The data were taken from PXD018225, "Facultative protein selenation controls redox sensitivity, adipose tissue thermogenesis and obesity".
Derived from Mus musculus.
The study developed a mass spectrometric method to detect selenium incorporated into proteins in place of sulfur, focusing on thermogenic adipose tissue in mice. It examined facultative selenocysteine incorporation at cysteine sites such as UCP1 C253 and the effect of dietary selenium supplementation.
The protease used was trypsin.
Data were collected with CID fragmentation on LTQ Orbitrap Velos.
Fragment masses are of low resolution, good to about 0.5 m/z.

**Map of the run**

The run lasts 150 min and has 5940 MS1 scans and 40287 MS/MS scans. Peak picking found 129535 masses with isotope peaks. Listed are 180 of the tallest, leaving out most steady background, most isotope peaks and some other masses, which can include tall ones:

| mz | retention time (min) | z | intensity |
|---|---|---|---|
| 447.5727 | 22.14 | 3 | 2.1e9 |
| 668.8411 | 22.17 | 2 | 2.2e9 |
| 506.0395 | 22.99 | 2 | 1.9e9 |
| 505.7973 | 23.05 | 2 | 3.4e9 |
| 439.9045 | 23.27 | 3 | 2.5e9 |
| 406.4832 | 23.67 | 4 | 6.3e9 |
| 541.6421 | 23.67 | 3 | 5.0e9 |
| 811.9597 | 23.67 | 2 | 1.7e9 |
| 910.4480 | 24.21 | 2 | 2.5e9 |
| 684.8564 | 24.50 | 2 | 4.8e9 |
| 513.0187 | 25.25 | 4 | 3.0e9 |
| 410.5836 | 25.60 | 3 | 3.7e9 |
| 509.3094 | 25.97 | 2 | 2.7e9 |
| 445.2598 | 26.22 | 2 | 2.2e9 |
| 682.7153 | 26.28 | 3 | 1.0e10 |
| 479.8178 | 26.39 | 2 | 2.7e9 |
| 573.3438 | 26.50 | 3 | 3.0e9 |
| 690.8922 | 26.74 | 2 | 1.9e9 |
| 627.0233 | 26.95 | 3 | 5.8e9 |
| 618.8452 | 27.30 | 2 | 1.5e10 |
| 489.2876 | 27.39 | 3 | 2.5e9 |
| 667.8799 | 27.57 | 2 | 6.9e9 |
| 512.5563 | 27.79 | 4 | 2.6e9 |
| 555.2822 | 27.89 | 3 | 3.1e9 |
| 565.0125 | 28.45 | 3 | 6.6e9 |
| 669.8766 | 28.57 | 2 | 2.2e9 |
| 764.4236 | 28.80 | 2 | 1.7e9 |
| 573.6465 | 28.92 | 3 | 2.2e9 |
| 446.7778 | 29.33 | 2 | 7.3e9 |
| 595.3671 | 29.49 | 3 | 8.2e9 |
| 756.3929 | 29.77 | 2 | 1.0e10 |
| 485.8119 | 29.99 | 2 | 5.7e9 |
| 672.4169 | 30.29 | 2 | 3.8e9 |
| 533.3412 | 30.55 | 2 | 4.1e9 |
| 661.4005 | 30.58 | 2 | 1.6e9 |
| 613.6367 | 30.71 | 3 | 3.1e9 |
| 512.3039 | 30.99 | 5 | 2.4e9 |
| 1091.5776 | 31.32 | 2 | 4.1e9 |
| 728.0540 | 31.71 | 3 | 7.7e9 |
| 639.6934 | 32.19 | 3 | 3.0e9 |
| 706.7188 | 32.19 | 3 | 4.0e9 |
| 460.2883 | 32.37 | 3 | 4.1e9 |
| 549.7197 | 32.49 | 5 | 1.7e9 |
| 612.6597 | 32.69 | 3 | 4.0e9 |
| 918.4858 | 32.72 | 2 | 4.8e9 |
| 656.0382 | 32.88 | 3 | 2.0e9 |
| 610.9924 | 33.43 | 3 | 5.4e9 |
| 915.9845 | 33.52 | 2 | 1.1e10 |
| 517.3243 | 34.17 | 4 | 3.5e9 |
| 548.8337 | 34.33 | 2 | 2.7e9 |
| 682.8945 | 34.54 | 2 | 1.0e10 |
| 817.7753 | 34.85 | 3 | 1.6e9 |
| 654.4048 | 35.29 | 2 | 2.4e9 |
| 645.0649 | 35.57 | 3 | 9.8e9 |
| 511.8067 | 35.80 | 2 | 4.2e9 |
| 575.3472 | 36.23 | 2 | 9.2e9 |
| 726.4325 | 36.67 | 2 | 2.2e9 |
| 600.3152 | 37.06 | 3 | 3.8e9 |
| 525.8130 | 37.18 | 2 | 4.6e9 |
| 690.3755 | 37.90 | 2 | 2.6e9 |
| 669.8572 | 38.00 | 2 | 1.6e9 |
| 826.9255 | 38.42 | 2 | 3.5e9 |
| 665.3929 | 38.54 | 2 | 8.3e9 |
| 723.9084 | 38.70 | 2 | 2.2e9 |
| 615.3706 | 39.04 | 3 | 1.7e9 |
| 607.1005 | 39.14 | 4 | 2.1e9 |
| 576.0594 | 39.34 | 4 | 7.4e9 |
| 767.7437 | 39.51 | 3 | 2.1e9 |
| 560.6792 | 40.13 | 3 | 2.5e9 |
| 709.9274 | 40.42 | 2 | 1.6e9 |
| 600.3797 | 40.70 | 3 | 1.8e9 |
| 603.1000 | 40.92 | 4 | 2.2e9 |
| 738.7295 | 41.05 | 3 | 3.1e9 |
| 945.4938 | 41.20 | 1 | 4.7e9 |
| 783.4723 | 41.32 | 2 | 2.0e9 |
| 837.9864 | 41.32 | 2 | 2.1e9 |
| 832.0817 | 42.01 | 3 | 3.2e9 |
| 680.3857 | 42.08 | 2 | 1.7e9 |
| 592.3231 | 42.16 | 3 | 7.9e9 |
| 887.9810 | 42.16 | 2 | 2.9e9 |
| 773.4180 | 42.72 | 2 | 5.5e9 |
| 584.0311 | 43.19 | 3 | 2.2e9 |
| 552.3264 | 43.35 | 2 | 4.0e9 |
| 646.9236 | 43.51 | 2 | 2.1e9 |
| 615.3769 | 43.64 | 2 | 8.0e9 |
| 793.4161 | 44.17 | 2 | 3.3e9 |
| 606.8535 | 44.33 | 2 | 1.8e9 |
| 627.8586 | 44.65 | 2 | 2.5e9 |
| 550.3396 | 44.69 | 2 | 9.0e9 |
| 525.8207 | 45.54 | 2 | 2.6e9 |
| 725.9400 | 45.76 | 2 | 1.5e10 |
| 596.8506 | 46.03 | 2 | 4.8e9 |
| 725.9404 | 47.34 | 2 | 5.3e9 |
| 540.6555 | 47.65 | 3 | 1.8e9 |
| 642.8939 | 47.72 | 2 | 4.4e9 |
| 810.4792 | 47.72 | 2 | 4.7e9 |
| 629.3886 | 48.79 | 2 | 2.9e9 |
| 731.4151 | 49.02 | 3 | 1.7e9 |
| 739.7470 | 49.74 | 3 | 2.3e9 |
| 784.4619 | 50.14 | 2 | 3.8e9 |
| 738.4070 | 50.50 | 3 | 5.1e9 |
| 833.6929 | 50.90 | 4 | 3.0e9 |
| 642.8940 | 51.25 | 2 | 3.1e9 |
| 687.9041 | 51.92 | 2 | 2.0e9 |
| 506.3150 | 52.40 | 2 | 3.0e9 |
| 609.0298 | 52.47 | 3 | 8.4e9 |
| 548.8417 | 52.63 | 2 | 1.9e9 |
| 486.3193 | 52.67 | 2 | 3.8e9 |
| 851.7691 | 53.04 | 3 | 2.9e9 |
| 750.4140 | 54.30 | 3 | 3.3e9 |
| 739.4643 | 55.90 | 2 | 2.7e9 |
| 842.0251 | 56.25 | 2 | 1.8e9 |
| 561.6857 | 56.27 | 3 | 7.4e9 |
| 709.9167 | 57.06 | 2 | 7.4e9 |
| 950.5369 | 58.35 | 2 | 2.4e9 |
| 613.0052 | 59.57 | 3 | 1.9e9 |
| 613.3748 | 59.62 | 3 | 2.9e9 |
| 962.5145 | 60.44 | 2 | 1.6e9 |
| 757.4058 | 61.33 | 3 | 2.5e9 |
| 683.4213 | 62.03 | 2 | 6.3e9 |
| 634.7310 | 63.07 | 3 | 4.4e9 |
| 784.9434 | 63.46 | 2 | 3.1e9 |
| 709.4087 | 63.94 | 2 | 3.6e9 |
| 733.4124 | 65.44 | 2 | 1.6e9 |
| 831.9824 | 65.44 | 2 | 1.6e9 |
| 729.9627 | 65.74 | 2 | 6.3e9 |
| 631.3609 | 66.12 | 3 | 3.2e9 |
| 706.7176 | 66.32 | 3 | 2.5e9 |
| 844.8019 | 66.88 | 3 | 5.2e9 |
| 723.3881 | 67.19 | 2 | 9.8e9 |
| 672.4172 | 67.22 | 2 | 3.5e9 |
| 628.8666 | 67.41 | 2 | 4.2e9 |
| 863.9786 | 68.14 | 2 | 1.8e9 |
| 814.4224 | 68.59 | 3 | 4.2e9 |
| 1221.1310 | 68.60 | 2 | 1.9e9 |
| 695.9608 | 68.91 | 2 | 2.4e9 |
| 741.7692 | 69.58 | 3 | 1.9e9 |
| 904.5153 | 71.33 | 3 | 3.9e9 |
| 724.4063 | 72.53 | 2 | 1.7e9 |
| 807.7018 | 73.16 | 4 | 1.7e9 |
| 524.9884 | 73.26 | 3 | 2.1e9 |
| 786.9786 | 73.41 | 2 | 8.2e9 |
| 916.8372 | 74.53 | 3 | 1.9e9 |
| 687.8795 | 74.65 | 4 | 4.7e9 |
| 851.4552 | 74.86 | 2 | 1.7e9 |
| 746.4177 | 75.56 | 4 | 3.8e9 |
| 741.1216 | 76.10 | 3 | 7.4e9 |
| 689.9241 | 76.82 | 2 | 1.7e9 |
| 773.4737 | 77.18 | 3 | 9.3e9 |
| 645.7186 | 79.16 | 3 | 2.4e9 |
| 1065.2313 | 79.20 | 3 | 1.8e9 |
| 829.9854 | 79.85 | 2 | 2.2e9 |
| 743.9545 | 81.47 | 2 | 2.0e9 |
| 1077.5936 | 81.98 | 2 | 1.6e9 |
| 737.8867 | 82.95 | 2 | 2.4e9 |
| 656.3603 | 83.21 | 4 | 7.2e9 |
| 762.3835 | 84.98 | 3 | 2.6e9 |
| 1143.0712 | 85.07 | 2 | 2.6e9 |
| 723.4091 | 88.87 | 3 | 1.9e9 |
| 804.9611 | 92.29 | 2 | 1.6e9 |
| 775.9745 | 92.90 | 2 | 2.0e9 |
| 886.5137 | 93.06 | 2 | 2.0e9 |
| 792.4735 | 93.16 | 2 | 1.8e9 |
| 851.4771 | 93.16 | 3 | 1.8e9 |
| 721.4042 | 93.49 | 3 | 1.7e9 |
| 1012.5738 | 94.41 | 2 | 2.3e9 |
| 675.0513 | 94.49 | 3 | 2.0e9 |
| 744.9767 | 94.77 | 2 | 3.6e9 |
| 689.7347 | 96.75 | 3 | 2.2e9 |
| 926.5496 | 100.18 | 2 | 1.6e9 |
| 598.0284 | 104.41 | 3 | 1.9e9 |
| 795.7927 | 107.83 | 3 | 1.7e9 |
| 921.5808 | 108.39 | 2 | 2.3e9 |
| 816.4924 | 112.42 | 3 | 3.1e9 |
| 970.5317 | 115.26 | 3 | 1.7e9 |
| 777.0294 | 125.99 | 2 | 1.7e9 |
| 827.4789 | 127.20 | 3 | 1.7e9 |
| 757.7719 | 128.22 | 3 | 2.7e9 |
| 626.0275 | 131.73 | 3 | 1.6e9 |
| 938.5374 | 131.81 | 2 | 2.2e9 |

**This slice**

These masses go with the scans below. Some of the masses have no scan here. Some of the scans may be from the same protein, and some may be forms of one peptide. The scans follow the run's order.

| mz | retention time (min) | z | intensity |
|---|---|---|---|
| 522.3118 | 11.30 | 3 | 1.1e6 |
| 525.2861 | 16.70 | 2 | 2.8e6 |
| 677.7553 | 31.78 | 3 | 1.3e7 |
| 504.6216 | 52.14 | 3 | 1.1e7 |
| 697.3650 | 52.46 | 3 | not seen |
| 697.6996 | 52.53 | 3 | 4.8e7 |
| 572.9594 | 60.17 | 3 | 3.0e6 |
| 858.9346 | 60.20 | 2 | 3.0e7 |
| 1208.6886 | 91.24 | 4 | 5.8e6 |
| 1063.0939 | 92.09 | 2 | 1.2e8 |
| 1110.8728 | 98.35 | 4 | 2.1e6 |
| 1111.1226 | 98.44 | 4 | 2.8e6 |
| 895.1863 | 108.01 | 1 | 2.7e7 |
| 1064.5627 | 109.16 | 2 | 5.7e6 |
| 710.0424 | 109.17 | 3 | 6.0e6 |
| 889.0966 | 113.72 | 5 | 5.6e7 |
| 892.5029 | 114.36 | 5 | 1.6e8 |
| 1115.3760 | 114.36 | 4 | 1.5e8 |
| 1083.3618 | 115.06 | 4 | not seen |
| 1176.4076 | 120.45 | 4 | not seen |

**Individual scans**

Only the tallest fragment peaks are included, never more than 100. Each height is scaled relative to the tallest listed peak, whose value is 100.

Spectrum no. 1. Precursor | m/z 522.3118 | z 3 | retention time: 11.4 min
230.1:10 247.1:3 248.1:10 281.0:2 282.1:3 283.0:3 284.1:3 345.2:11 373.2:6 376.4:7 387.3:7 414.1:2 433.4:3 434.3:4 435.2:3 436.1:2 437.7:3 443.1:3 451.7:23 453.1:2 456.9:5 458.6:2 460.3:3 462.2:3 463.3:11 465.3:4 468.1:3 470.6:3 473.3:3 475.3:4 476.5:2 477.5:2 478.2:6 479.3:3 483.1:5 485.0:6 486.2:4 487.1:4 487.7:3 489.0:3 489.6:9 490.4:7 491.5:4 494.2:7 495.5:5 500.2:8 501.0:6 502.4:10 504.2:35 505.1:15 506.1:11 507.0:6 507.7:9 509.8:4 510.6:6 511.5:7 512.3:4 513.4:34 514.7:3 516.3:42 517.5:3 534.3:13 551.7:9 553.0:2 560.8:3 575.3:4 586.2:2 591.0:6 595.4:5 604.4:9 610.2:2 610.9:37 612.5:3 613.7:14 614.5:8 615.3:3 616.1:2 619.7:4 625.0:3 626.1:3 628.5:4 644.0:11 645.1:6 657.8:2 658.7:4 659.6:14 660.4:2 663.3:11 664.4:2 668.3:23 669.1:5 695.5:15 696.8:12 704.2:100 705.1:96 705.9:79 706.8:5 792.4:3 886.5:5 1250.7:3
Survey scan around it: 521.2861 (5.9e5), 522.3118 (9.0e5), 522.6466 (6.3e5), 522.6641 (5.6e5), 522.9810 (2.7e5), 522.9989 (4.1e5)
Candidate sequences:
* [+229.1629]-DAK[+229.1629]EEASK[+229.1629] | 0.99
Source protein: Peptidyl-prolyl cis-trans isomerase FKBP5 (Fkbp5, Q64378)
Peak identities:
ion	m/z
b1	345.2
y1	376.4
b4^2	451.7
y2	463.3
b5-H2O^2 or b5-NH3^2	507.7
y3	534.3
b6^2	551.7
y6^2	575.3
y7^2	610.9
y4	663.3
y4+i	664.4
y5	792.4

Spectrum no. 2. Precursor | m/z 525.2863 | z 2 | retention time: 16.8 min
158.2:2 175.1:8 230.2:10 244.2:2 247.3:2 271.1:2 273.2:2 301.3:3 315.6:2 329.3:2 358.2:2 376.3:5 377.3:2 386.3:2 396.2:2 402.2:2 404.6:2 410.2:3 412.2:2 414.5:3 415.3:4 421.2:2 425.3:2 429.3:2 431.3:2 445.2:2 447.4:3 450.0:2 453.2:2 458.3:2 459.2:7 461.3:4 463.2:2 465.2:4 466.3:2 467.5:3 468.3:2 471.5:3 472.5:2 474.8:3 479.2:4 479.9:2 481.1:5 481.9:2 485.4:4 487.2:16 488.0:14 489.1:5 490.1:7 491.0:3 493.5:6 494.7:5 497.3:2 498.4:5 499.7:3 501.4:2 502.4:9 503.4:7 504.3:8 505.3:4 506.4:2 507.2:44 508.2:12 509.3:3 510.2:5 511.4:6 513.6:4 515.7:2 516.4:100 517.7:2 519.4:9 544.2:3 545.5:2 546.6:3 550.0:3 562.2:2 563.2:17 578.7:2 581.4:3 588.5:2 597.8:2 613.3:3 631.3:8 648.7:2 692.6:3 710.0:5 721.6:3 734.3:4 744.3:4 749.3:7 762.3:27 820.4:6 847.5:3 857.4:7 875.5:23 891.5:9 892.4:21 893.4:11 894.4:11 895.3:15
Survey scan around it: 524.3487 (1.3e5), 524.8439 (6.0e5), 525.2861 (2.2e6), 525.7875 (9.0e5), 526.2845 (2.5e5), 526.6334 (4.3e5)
Candidate sequences:
* [+229.1629]-AGEGSMLR | 0.99
Source protein: Inositol 1,4,5-trisphosphate-gated calcium channel ITPR2 (Itpr2, Q9Z329)
Peak identities:
ion	m/z
y1	175.1
a1	273.2
b2	358.2
a3	459.2
b3	487.2
parent-H2O^2	516.4
b4	544.2
y5	563.2
b5-H2O	613.3
b5	631.3
b6-H2O	744.3
y7	749.3
b6	762.3
b7-H2O	857.4
b7	875.5

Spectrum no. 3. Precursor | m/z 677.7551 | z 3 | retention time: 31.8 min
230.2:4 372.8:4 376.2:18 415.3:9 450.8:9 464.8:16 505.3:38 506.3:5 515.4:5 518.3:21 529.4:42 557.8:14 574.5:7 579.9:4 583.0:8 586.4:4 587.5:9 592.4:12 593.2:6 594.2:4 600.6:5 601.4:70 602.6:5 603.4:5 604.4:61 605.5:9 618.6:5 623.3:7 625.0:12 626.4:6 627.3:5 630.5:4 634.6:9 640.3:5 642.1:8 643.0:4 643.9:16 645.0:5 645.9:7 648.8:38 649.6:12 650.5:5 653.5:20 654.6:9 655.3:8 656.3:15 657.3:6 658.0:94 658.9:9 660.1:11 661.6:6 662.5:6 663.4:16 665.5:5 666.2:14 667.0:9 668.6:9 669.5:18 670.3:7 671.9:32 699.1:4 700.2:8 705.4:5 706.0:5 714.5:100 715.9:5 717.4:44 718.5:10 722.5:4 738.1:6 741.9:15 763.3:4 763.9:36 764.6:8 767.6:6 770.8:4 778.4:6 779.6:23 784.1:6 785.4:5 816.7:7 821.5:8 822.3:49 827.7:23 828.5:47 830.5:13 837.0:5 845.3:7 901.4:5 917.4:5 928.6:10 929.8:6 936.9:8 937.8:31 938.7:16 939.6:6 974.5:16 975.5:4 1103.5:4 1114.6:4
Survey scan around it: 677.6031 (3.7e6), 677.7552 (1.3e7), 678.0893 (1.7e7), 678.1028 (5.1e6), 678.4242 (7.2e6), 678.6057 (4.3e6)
Candidate sequences:
* [+229.1629]-K[+229.1629]NAGVEGSLIVEK[+229.1629] | 0.99
Source protein: 60 kDa heat shock protein, mitochondrial (Hspd1, P63038)
Peak identities:
ion	m/z
y1	376.2
b4^2	415.3
b5^2	464.8
y2	505.3
y2+i	506.3
b6^2	529.4
b7^2	557.8
y3-H2O	586.4
b1	587.5
b8-H2O^2	592.4
b8^2	601.4
y3	604.4
y3+i	605.5
y10^2	630.5
b9-H2O^2	648.8
b9^2	658.0
y11^2	666.2
parent-H2O^3	671.9
b10^2	714.5
y4	717.4
y4+i	718.5
b11^2	763.9
b12^2	828.5
y5	830.5
b5	928.6
y7	974.5
y7+i	975.5
b7	1114.6

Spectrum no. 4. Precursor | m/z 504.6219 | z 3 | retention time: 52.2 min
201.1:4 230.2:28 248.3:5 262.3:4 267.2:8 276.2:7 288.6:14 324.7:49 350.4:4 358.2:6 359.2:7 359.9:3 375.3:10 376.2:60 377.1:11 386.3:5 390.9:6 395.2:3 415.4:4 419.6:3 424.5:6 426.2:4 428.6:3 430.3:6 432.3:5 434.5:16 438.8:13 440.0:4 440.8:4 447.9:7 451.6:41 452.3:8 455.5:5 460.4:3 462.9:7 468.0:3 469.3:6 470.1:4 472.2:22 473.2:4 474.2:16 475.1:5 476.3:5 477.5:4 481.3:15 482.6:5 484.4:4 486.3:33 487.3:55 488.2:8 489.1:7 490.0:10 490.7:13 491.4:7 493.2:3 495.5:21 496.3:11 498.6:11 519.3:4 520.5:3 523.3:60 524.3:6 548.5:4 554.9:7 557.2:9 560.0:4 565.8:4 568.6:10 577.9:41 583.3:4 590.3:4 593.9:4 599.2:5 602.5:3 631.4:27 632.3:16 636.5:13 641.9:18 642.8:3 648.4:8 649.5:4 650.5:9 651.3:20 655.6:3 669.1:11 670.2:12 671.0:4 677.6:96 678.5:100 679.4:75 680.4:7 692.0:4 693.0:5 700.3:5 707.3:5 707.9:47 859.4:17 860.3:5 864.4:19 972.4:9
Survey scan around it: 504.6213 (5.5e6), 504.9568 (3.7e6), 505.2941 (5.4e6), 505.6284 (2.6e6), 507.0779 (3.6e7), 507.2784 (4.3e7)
Candidate sequences:
* [+229.1629]-FRDC[+125.0477]LFK[+229.1629] | 0.99
Source protein: Inositol 1,4,5-trisphosphate-gated calcium channel ITPR2 (Itpr2, Q9Z329) (or a close relative)
Peak identities:
ion	m/z
b2^2	267.2
b3^2	324.7
y1	376.2
b4^2	438.8
y5-H2O^2	481.3
b5-H2O^2	486.3
y5^2	490.7
b5^2	495.5
parent-H2O^3	498.6
y2	523.3
y2+i	524.3
y6^2 or b6^2	568.6
b3-NH3	631.4
y3	636.5
b3	648.4
b3+i	649.5
y4	864.4

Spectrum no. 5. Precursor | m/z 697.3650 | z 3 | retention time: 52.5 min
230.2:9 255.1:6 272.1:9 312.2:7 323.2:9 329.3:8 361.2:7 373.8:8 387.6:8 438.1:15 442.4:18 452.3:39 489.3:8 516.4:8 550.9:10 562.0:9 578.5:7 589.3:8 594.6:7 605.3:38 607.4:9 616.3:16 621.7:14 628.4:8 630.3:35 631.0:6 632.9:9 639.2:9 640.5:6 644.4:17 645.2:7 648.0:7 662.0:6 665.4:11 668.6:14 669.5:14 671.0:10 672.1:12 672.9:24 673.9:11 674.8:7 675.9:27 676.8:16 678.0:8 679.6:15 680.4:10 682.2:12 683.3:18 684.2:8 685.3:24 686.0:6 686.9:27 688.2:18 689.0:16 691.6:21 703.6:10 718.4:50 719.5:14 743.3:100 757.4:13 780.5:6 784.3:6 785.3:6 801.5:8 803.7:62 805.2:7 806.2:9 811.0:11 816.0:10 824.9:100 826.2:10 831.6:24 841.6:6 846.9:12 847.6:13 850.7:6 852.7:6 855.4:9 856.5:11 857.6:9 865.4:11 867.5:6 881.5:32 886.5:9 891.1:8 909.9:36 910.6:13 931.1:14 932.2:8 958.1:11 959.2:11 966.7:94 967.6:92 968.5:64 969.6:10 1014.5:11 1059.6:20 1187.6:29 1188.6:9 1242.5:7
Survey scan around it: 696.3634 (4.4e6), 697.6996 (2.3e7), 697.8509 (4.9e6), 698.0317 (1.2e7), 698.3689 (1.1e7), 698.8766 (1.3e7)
Candidate sequences:
* [+229.1629]-MQREEQC[+125.0477]ILYLGPR | 0.99
Source protein: Peptidyl-prolyl cis-trans isomerase FKBP5 (Fkbp5, Q64378)
Peak identities:
ion	m/z
y2-NH3	255.1
y2	272.1
y3-NH3	312.2
b3^2	323.2
y3	329.3
b1	361.2
b4^2	387.6
y4	442.4
b5^2	452.3
b2	489.3
b6^2	516.4
y5	605.3
b3-NH3	628.4
b7^2	630.3
b8^2	686.9
parent-H2O^3	691.6
y6	718.4
y6+i	719.5
b9^2	743.3
y12^2	801.5
b10-H2O^2	816.0
b10^2	824.9
y7	831.6
y13^2	865.4
b11^2	881.5
b5-NH3	886.5
b12^2	909.9
b6-NH3	1014.5
y8	1059.6
y9	1187.6
y9+i	1188.6

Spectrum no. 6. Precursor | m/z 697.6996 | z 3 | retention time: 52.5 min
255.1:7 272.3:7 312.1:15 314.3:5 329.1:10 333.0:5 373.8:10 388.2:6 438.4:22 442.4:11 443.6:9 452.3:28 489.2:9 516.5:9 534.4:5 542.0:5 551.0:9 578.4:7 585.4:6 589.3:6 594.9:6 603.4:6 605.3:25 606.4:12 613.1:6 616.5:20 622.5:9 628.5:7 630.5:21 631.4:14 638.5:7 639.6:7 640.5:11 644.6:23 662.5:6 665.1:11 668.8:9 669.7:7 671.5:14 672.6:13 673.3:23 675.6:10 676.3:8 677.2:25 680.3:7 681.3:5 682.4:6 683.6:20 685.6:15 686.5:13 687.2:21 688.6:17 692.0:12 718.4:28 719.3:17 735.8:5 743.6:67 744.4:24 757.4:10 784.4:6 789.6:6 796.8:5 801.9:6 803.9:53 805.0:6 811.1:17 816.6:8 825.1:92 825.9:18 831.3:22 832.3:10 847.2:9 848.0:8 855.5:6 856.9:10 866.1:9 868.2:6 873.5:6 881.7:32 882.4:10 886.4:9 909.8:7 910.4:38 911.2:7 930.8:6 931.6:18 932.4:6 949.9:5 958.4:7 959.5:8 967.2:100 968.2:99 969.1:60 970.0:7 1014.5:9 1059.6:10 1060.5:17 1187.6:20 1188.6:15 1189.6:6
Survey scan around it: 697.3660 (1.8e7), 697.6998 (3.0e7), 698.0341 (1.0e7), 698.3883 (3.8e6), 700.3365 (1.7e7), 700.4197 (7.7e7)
Candidate sequences:
* [+229.1629]-MQREEQC[+125.0477]ILYLGPR with an M+1 precursor | 0.99
Source protein: Peptidyl-prolyl cis-trans isomerase FKBP5 (Fkbp5, Q64378)
Peak identities:
ion	m/z
y2-NH3	255.1
y2	272.3
y3-NH3	312.1
y3	329.1
y4	442.4
b5^2	452.3
b2	489.2
b6^2	516.5
y5	605.3
y5+i	606.4
b7^2	630.5
b8^2	687.2
y6	718.4
y6+i	719.3
b9^2	743.6
b4-NH3	757.4
b10^2	825.1
b11^2	881.7
b5-NH3	886.4
b12^2	910.4
b13^2	958.4
b6-NH3	1014.5
y8	1059.6
y9	1187.6
y9+i	1188.6

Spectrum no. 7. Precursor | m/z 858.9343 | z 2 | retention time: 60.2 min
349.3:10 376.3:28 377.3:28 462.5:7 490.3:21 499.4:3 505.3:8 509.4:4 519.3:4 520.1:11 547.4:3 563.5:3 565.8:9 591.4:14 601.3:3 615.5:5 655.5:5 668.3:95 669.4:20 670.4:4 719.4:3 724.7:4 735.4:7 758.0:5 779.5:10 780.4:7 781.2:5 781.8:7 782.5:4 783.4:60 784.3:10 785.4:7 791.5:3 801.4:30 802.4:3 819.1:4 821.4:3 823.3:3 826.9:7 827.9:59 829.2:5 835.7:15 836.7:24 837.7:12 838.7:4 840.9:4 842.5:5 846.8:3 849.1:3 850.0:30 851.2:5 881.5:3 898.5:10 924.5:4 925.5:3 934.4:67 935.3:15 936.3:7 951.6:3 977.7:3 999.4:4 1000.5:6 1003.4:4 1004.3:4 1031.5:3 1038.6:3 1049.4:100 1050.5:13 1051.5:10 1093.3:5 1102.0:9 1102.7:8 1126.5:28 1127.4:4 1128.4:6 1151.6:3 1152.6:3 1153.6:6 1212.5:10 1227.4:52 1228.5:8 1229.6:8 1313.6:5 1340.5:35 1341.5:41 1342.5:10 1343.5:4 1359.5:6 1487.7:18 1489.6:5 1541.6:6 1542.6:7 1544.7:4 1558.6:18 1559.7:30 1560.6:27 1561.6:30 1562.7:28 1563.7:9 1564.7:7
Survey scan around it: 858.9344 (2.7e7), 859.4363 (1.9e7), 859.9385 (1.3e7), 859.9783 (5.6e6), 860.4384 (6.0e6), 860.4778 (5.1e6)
Candidate sequences:
* [+229.1629]-FLTC[+125.0477]DDYEK[+229.1629] | 0.99
Source protein: Inositol 1,4,5-trisphosphate-gated calcium channel ITPR2 (Itpr2, Q9Z329)
Peak identities:
ion	m/z
a1	349.3
y1	376.3
b1	377.3
b2	490.3
y2	505.3
b3	591.4
y3	668.3
y3+i	669.4
y4	783.4
y4+i	784.3
b4-H2O	801.4
b4-H2O+i	802.4
parent-H2O^2	850.0
y5	898.5
b5	934.4
b5+i	935.3
b6-H2O	1031.5
b6	1049.4
b6+i	1050.5
y6	1126.5
y6+i	1127.4
b7	1212.5
y7	1227.4
y7+i	1228.5
y8	1340.5
b8	1341.5
b8+i	1342.5

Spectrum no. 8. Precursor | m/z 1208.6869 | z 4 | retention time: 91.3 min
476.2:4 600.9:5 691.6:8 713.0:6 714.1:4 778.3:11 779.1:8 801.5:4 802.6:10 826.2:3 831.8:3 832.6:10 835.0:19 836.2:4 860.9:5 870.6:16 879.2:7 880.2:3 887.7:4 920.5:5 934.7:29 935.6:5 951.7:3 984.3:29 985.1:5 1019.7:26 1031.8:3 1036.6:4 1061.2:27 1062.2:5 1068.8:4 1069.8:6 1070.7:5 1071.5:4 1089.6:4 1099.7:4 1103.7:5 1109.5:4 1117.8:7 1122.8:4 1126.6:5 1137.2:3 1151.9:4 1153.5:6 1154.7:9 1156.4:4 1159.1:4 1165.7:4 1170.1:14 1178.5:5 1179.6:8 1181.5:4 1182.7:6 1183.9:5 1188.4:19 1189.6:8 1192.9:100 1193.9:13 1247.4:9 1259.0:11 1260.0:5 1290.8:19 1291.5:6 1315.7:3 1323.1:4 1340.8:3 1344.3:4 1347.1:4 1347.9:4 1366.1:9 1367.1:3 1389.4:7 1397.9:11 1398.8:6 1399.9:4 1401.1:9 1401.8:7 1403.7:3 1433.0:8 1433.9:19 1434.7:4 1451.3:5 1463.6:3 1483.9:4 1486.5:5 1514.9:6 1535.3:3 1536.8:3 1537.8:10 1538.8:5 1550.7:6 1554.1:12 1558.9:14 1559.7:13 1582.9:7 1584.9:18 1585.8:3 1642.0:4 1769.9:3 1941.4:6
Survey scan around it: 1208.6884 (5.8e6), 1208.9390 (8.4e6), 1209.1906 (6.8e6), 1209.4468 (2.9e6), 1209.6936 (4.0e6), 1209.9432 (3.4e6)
Candidate sequences:
* [+229.1629]-QSK[+229.1629]PVTTPEEIAQVATISANGDK[+229.1629]DIGNIISDAM[+15.9949]K[+229.1629]K[+229.1629] | 0.99
Source protein: 60 kDa heat shock protein, mitochondrial (Hspd1, P63038)
Peak identities:
ion	m/z
b10^2	778.3
b3	802.6
y11^2	832.6
b11^2	835.0
b12^2	870.6
b13^2 or y4-NH3	934.7
y4	951.7
b14^2	984.3
b15^2	1019.7
b6	1099.7
y6	1153.5
y15^2	1154.7
b18^2	1170.1
b7-H2O	1182.7
y17^2	1247.4
y18^2	1290.8
y20^2	1397.9
b10-H2O or y23-H2O^2	1537.8
y10	1550.7
b24^2	1584.9

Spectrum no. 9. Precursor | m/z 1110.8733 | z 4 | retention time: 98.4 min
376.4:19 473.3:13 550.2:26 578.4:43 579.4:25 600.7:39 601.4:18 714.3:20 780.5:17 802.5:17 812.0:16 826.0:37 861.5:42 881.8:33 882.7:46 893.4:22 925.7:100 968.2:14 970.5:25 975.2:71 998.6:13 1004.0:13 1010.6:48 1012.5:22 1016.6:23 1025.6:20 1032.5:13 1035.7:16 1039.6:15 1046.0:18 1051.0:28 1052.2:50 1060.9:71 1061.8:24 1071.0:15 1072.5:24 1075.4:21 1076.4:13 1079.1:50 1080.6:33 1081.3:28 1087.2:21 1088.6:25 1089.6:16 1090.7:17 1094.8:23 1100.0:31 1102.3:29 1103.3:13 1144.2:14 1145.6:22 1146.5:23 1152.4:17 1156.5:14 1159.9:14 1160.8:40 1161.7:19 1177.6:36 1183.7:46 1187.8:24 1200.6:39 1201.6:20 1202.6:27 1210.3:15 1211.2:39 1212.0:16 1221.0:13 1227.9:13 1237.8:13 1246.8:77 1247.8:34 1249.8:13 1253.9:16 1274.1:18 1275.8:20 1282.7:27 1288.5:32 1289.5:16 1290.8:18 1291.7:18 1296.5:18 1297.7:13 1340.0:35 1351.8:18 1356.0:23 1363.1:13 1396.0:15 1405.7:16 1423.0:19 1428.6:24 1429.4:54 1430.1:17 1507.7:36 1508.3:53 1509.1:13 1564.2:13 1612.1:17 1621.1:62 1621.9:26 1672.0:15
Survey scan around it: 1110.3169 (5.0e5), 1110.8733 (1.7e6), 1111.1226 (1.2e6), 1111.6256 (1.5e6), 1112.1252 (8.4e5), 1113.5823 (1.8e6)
Candidate sequences:
* [+229.1629]-QSK[+229.1629]PVTTPEE[-18.0106]IAQVATISANGDK[+229.1629]DIGNIISDAMK[+229.1629] | 0.50
* [+229.1629]-QSK[+229.1629]PVTTPE[-18.0106]EIAQVATISANGDK[+229.1629]DIGNIISDAMK[+229.1629] | 0.30
Positional isomers that this scan does not fully resolve.
Source protein: 60 kDa heat shock protein, mitochondrial (Hspd1, P63038), if the peptide is right
Peak identities for the first candidate:
ion	m/z
y1	376.4
y3	578.4
y5	780.5
b3	802.5
b11^2	826.0
b12^2	861.5
y6	893.4
b13^2	925.7
y14^2	968.2
b14^2	975.2
b5	998.6
b15^2	1010.6
y16^2 or b16^2	1060.9
y18^2	1160.8
y9	1177.6
b7-NH3 or b28^3	1183.7
b19-H2O^2	1187.8
b7	1200.6
b7+i	1201.6
y19^2	1211.2
y20^2	1246.8
b20^2	1253.9
b31^3	1288.5
y10	1290.8
y10+i	1291.7
y21^2	1296.5
b22^2	1340.0
y23^2	1396.0
y11	1405.7
y25^2	1508.3
y27^2	1621.1

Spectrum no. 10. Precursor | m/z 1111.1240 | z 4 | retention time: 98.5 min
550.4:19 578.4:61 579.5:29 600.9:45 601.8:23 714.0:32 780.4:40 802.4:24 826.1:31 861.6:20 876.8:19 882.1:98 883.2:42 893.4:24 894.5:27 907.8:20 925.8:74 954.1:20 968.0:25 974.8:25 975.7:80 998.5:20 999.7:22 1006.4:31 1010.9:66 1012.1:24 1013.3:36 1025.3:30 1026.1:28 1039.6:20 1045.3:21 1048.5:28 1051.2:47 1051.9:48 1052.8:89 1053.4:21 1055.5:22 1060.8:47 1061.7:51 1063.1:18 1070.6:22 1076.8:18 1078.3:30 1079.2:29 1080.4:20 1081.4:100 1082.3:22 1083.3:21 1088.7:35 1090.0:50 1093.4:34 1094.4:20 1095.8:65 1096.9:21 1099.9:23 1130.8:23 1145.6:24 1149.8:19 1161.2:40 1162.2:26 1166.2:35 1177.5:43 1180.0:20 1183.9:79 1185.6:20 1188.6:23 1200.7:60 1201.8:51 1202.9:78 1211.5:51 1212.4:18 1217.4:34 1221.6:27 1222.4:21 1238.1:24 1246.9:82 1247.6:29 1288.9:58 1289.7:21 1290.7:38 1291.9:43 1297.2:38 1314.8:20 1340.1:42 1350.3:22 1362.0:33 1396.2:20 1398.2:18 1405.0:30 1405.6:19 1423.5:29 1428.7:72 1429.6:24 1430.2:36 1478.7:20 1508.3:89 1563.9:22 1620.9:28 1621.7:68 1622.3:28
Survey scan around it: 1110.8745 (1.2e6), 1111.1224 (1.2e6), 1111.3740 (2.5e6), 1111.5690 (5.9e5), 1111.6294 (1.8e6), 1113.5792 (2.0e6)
Candidate sequences:
* [+229.1629]-QSK[+229.1629]PVTTPEEIAQ[-17.0265]VATISANGDK[+229.1629]DIGNIISDAMK[+229.1629] | 0.55
* [+229.1629]-QSK[+229.1629]PVTTPEEIAQVATISAN[-17.0265]GDK[+229.1629]DIGNIISDAMK[+229.1629] | 0.05
Positional isomers that this scan does not fully resolve.
Source protein: 60 kDa heat shock protein, mitochondrial (Hspd1, P63038), if the peptide is right
Peak identities for the first candidate:
ion	m/z
b6^2	550.4
y3	578.4
y3+i	579.5
b7^2	600.9
b9^2	714.0
y5	780.4
b3	802.4
y6	893.4
y14^2	968.0
b14^2	975.7
b5	998.5
y7	1006.4
y15^2	1025.3
b16^2	1061.7
y27^3	1081.4
y9	1177.5
b28^3	1183.9
b7	1200.7
b7+i	1201.8
y19^2	1211.5
y20^2	1246.9
b31^3	1288.9
y10	1290.7
b22^2	1340.1
y11	1405.6
y25^2	1508.3
y27^2	1621.7

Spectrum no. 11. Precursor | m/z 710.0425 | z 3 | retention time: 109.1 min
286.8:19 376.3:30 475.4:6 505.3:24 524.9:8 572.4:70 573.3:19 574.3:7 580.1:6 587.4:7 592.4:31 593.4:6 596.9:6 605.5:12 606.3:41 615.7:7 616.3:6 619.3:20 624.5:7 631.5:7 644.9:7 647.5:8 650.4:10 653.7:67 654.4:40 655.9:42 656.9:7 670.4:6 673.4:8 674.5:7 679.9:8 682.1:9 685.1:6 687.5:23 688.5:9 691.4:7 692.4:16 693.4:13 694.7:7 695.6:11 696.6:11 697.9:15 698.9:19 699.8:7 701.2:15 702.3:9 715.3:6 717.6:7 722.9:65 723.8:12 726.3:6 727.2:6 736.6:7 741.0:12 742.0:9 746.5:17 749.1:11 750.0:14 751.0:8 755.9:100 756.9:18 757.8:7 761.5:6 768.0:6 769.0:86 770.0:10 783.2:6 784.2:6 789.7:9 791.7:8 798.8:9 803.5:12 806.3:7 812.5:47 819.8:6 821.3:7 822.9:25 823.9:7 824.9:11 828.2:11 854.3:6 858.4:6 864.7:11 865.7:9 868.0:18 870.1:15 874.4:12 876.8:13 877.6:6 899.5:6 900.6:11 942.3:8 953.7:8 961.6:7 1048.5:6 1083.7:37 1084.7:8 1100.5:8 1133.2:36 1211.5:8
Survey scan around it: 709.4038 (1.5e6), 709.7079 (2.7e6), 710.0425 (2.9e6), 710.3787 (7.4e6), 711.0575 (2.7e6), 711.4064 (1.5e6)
Candidate sequences:
* [+229.1629]-C[+125.0477]EFQDAYVLLSEK[+229.1629] | 0.90
Source protein: 60 kDa heat shock protein, mitochondrial (Hspd1, P63038)
Peak identities:
ion	m/z
y1	376.3
y2	505.3
b6^2	524.9
b2	587.4
y3	592.4
y3+i	593.4
b7^2	606.3
b8^2	655.9
y4-H2O	687.5
y4-H2O+i	688.5
y10^2	697.9
b10^2	769.0
b11-H2O^2	803.5
b11^2	812.5
b12-H2O^2	868.0
b6	1048.5
b7	1211.5

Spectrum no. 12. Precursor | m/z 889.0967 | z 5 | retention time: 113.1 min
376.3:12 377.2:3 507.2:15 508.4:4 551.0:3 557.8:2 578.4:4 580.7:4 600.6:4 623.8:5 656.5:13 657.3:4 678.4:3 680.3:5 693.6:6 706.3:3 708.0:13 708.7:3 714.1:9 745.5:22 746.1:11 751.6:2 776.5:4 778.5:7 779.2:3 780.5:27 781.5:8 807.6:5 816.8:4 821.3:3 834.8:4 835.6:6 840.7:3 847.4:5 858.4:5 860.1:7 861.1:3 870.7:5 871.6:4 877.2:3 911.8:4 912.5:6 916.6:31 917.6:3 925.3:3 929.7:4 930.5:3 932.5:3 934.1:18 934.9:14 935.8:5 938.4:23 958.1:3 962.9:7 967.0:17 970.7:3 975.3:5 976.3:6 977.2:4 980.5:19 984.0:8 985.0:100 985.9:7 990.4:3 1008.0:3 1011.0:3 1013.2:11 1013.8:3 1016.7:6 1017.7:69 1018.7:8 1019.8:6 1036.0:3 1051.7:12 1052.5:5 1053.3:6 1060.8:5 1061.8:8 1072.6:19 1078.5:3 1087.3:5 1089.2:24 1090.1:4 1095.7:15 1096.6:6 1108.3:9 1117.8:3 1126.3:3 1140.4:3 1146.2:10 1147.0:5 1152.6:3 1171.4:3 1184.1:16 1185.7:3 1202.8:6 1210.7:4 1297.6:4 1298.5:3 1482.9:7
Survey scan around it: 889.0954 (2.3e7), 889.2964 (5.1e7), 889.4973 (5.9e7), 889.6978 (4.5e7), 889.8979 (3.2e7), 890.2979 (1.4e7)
Candidate sequences: no confident match

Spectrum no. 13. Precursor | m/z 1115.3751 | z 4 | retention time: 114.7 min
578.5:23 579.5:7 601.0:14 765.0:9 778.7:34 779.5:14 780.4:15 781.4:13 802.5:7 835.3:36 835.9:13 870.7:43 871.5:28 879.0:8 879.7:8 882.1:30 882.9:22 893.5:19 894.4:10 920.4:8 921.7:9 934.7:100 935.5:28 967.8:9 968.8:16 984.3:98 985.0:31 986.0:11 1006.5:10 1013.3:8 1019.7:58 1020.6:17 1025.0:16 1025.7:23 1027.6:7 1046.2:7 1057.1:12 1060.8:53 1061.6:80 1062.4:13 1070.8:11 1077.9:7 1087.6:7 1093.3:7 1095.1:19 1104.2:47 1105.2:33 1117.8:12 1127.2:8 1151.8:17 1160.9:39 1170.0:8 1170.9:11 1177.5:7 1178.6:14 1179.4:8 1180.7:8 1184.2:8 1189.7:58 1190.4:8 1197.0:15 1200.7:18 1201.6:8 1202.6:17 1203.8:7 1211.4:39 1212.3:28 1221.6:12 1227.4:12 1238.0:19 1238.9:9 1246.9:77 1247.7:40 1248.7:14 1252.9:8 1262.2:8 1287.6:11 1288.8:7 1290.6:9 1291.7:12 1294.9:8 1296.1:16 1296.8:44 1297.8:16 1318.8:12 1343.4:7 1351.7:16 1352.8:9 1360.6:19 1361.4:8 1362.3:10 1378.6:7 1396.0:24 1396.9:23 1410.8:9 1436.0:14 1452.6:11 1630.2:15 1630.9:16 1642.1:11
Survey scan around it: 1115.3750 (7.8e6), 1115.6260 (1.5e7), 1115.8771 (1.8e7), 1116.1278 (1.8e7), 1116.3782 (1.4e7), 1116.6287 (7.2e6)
Compared with scan 8, the neutral mass is about 373.25 Da lighter. Recurring here: that scan's b3, b10^2, b11^2, b12^2, b14^2 and b15^2. Moved by the same mass, divided by the ion's charge: that scan's y4 to 578.5 (y3 here), y6 to 780.4 (y5 here), y10 to 1177.5 (y9 here), y17^2 to 1060.8 (y16^2 here), y18^2 to 1104.2 (y17^2 here).
Candidate sequences:
* [+229.1629]-QSK[+229.1629]PVTTPEEIAQVATISANGDK[+229.1629]DIGNIISDAMK[+229.1629] | 0.99
Source protein: 60 kDa heat shock protein, mitochondrial (Hspd1, P63038)
Peak identities:
ion	m/z
y3	578.5
y3+i	579.5
b7^2	601.0
b10^2	778.7
y5	780.4
b3	802.5
b11^2	835.3
b12^2	870.7
y12^2	882.1
y6	893.5
y6+i	894.4
b13^2	934.7
b14^2	984.3
y7	1006.5
b15^2	1019.7
y16^2	1060.8
y17^2	1104.2
b17-H2O^2	1117.8
b27^3 or y18-H2O^2	1151.8
y18^2	1160.9
y9	1177.5
b28^3	1189.7
b7	1200.7
b7+i	1201.6
y19^2	1211.4
y20^2	1246.9
y10	1290.6
b21^2	1291.7
y21^2	1296.1
y22^2	1360.6
y23^2	1396.0
y24^2	1452.6
y27^2	1630.2

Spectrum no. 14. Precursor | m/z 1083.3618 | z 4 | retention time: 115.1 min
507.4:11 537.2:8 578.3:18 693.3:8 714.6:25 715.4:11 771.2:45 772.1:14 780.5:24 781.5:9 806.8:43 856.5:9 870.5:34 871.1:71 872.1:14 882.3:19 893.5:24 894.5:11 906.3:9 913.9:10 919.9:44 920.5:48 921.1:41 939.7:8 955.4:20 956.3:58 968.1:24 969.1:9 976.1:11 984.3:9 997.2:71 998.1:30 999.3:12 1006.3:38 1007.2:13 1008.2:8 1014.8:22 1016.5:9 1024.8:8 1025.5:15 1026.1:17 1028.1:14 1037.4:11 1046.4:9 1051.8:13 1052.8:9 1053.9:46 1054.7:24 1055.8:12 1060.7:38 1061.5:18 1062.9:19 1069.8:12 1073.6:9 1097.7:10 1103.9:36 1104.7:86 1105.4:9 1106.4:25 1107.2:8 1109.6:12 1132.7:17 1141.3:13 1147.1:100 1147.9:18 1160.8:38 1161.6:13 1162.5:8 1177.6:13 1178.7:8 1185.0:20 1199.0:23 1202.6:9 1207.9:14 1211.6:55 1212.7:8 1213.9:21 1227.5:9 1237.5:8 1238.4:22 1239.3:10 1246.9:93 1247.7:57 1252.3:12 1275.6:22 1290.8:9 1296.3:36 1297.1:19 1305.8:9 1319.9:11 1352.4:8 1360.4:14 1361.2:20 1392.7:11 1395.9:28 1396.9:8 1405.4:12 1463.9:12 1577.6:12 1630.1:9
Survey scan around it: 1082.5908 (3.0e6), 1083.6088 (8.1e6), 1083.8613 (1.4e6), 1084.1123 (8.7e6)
Against scan 13, this peptide measures about 128.05 Da lighter. The peaks in common include scan 13's y17^2, y18^2, y19^2, y20^2, y21^2, y22^2, y23^2 and y27^2. Moved by the same mass, divided by the ion's charge: scan 13's b7^2 to 537.2 (b6^2 here), b12^2 to 806.8 (b11^2 here), b14^2 to 919.9 (b13^2 here), b15^2 to 955.4 (b14^2 here).
Candidate sequences:
* [+229.1629]-SK[+229.1629]PVTTPEEIAQVATISANGDK[+229.1629]DIGNIISDAMK[+229.1629] | 0.99
Source protein: 60 kDa heat shock protein, mitochondrial (Hspd1, P63038)
Peak identities:
ion	m/z
b6^2	537.2
y3	578.3
y4	693.3
b3 or b10^2	771.2
b11^2	806.8
b4 or b12^2	870.5
y6	893.5
y6+i	894.5
b13^2	919.9
b14^2	955.4
y7	1006.3
y7+i	1007.2
y16^2	1060.7
y17^2	1103.9
y18^2	1160.8
y9	1177.6
y9+i	1178.7
y19^2	1211.6
y20-H2O^2	1237.5
y20^2	1246.9
y21^2	1296.3
y22^2	1360.4
y23^2	1395.9
y11	1405.4
b24^2	1577.6
y27^2	1630.1

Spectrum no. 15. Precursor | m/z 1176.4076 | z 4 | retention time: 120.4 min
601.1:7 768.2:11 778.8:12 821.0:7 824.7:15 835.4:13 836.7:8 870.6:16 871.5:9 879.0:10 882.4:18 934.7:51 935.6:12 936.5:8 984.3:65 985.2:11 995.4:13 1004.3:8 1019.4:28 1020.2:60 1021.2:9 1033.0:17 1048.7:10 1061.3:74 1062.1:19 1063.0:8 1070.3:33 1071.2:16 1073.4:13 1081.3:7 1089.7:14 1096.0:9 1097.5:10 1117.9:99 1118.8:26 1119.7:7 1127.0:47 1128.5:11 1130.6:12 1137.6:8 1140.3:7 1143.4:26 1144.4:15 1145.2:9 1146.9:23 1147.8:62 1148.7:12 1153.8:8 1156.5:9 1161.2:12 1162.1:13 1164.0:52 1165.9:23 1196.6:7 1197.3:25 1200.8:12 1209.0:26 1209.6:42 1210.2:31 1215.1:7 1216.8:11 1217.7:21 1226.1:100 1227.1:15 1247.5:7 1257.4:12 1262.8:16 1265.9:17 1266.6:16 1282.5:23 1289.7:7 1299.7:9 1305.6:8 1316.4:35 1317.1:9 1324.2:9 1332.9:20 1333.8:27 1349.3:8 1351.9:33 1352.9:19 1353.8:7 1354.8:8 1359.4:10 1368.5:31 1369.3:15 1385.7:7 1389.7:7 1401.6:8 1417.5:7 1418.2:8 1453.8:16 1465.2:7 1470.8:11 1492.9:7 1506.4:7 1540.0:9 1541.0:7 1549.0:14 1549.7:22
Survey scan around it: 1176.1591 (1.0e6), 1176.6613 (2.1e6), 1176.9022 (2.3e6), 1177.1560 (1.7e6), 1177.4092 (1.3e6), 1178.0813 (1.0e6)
Candidate sequences: none found

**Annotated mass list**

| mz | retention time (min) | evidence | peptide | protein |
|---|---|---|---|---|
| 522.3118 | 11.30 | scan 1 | [+229.1629]-DAK[+229.1629]EEASK[+229.1629] | Fkbp5 |
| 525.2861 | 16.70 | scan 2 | [+229.1629]-AGEGSMLR | Itpr2 |
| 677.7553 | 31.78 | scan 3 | [+229.1629]-K[+229.1629]NAGVEGSLIVEK[+229.1629] | Hspd1 |
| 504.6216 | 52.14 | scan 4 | [+229.1629]-FRDC[+125.0477]LFK[+229.1629] | Itpr2 (or a close relative) |
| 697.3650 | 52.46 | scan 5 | [+229.1629]-MQREEQC[+125.0477]ILYLGPR | Fkbp5 |
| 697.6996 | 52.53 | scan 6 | [+229.1629]-MQREEQC[+125.0477]ILYLGPR with an M+1 precursor | Fkbp5 |
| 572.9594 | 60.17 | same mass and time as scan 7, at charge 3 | [+229.1629]-FLTC[+125.0477]DDYEK[+229.1629] | Itpr2 |
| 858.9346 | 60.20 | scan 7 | [+229.1629]-FLTC[+125.0477]DDYEK[+229.1629] | Itpr2 |
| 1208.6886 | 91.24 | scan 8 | [+229.1629]-QSK[+229.1629]PVTTPEEIAQVATISANGDK[+229.1629]DIGNIISDAM[+15.9949]K[+229.1629]K[+229.1629] | Hspd1 |
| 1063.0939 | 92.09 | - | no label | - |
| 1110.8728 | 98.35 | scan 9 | [+229.1629]-QSK[+229.1629]PVTTPEE[-18.0106]IAQVATISANGDK[+229.1629]DIGNIISDAMK[+229.1629] (only a guess) | Hspd1, if the peptide is right |
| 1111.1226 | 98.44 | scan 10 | [+229.1629]-QSK[+229.1629]PVTTPEEIAQ[-17.0265]VATISANGDK[+229.1629]DIGNIISDAMK[+229.1629] (uncertain) | Hspd1, if the peptide is right |
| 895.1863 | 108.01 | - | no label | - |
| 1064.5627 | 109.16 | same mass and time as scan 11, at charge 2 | [+229.1629]-C[+125.0477]EFQDAYVLLSEK[+229.1629] | Hspd1 |
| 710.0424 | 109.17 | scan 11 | [+229.1629]-C[+125.0477]EFQDAYVLLSEK[+229.1629] | Hspd1 |
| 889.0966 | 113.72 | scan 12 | no label | - |
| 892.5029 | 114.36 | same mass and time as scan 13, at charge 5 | [+229.1629]-QSK[+229.1629]PVTTPEEIAQVATISANGDK[+229.1629]DIGNIISDAMK[+229.1629] | Hspd1 |
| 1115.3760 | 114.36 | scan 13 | [+229.1629]-QSK[+229.1629]PVTTPEEIAQVATISANGDK[+229.1629]DIGNIISDAMK[+229.1629] | Hspd1 |
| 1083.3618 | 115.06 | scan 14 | [+229.1629]-SK[+229.1629]PVTTPEEIAQVATISANGDK[+229.1629]DIGNIISDAMK[+229.1629] | Hspd1 |
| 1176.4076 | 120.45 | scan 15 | no label | - |

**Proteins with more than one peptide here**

- Scans 1, 5 and 6: 2 peptides of Peptidyl-prolyl cis-trans isomerase FKBP5 (Fkbp5, Q64378). These scans cover residues 209-222 and 420-427 of its 456 residues.
- Scans 2, 4 and 7: 3 peptides of Inositol 1,4,5-trisphosphate-gated calcium channel ITPR2 (Itpr2, Q9Z329). These scans cover residues 53-59, 250-258 and 530-537 of its 2701 residues. 1 of the peptides could also come from a close relative.
- Scans 3, 8, 11, 13 and 14: 5 peptides of 60 kDa heat shock protein, mitochondrial (Hspd1, P63038). These scans cover residues 158-192, 237-249 and 481-493 of its 573 residues. Scans 9 and 10 may belong here too.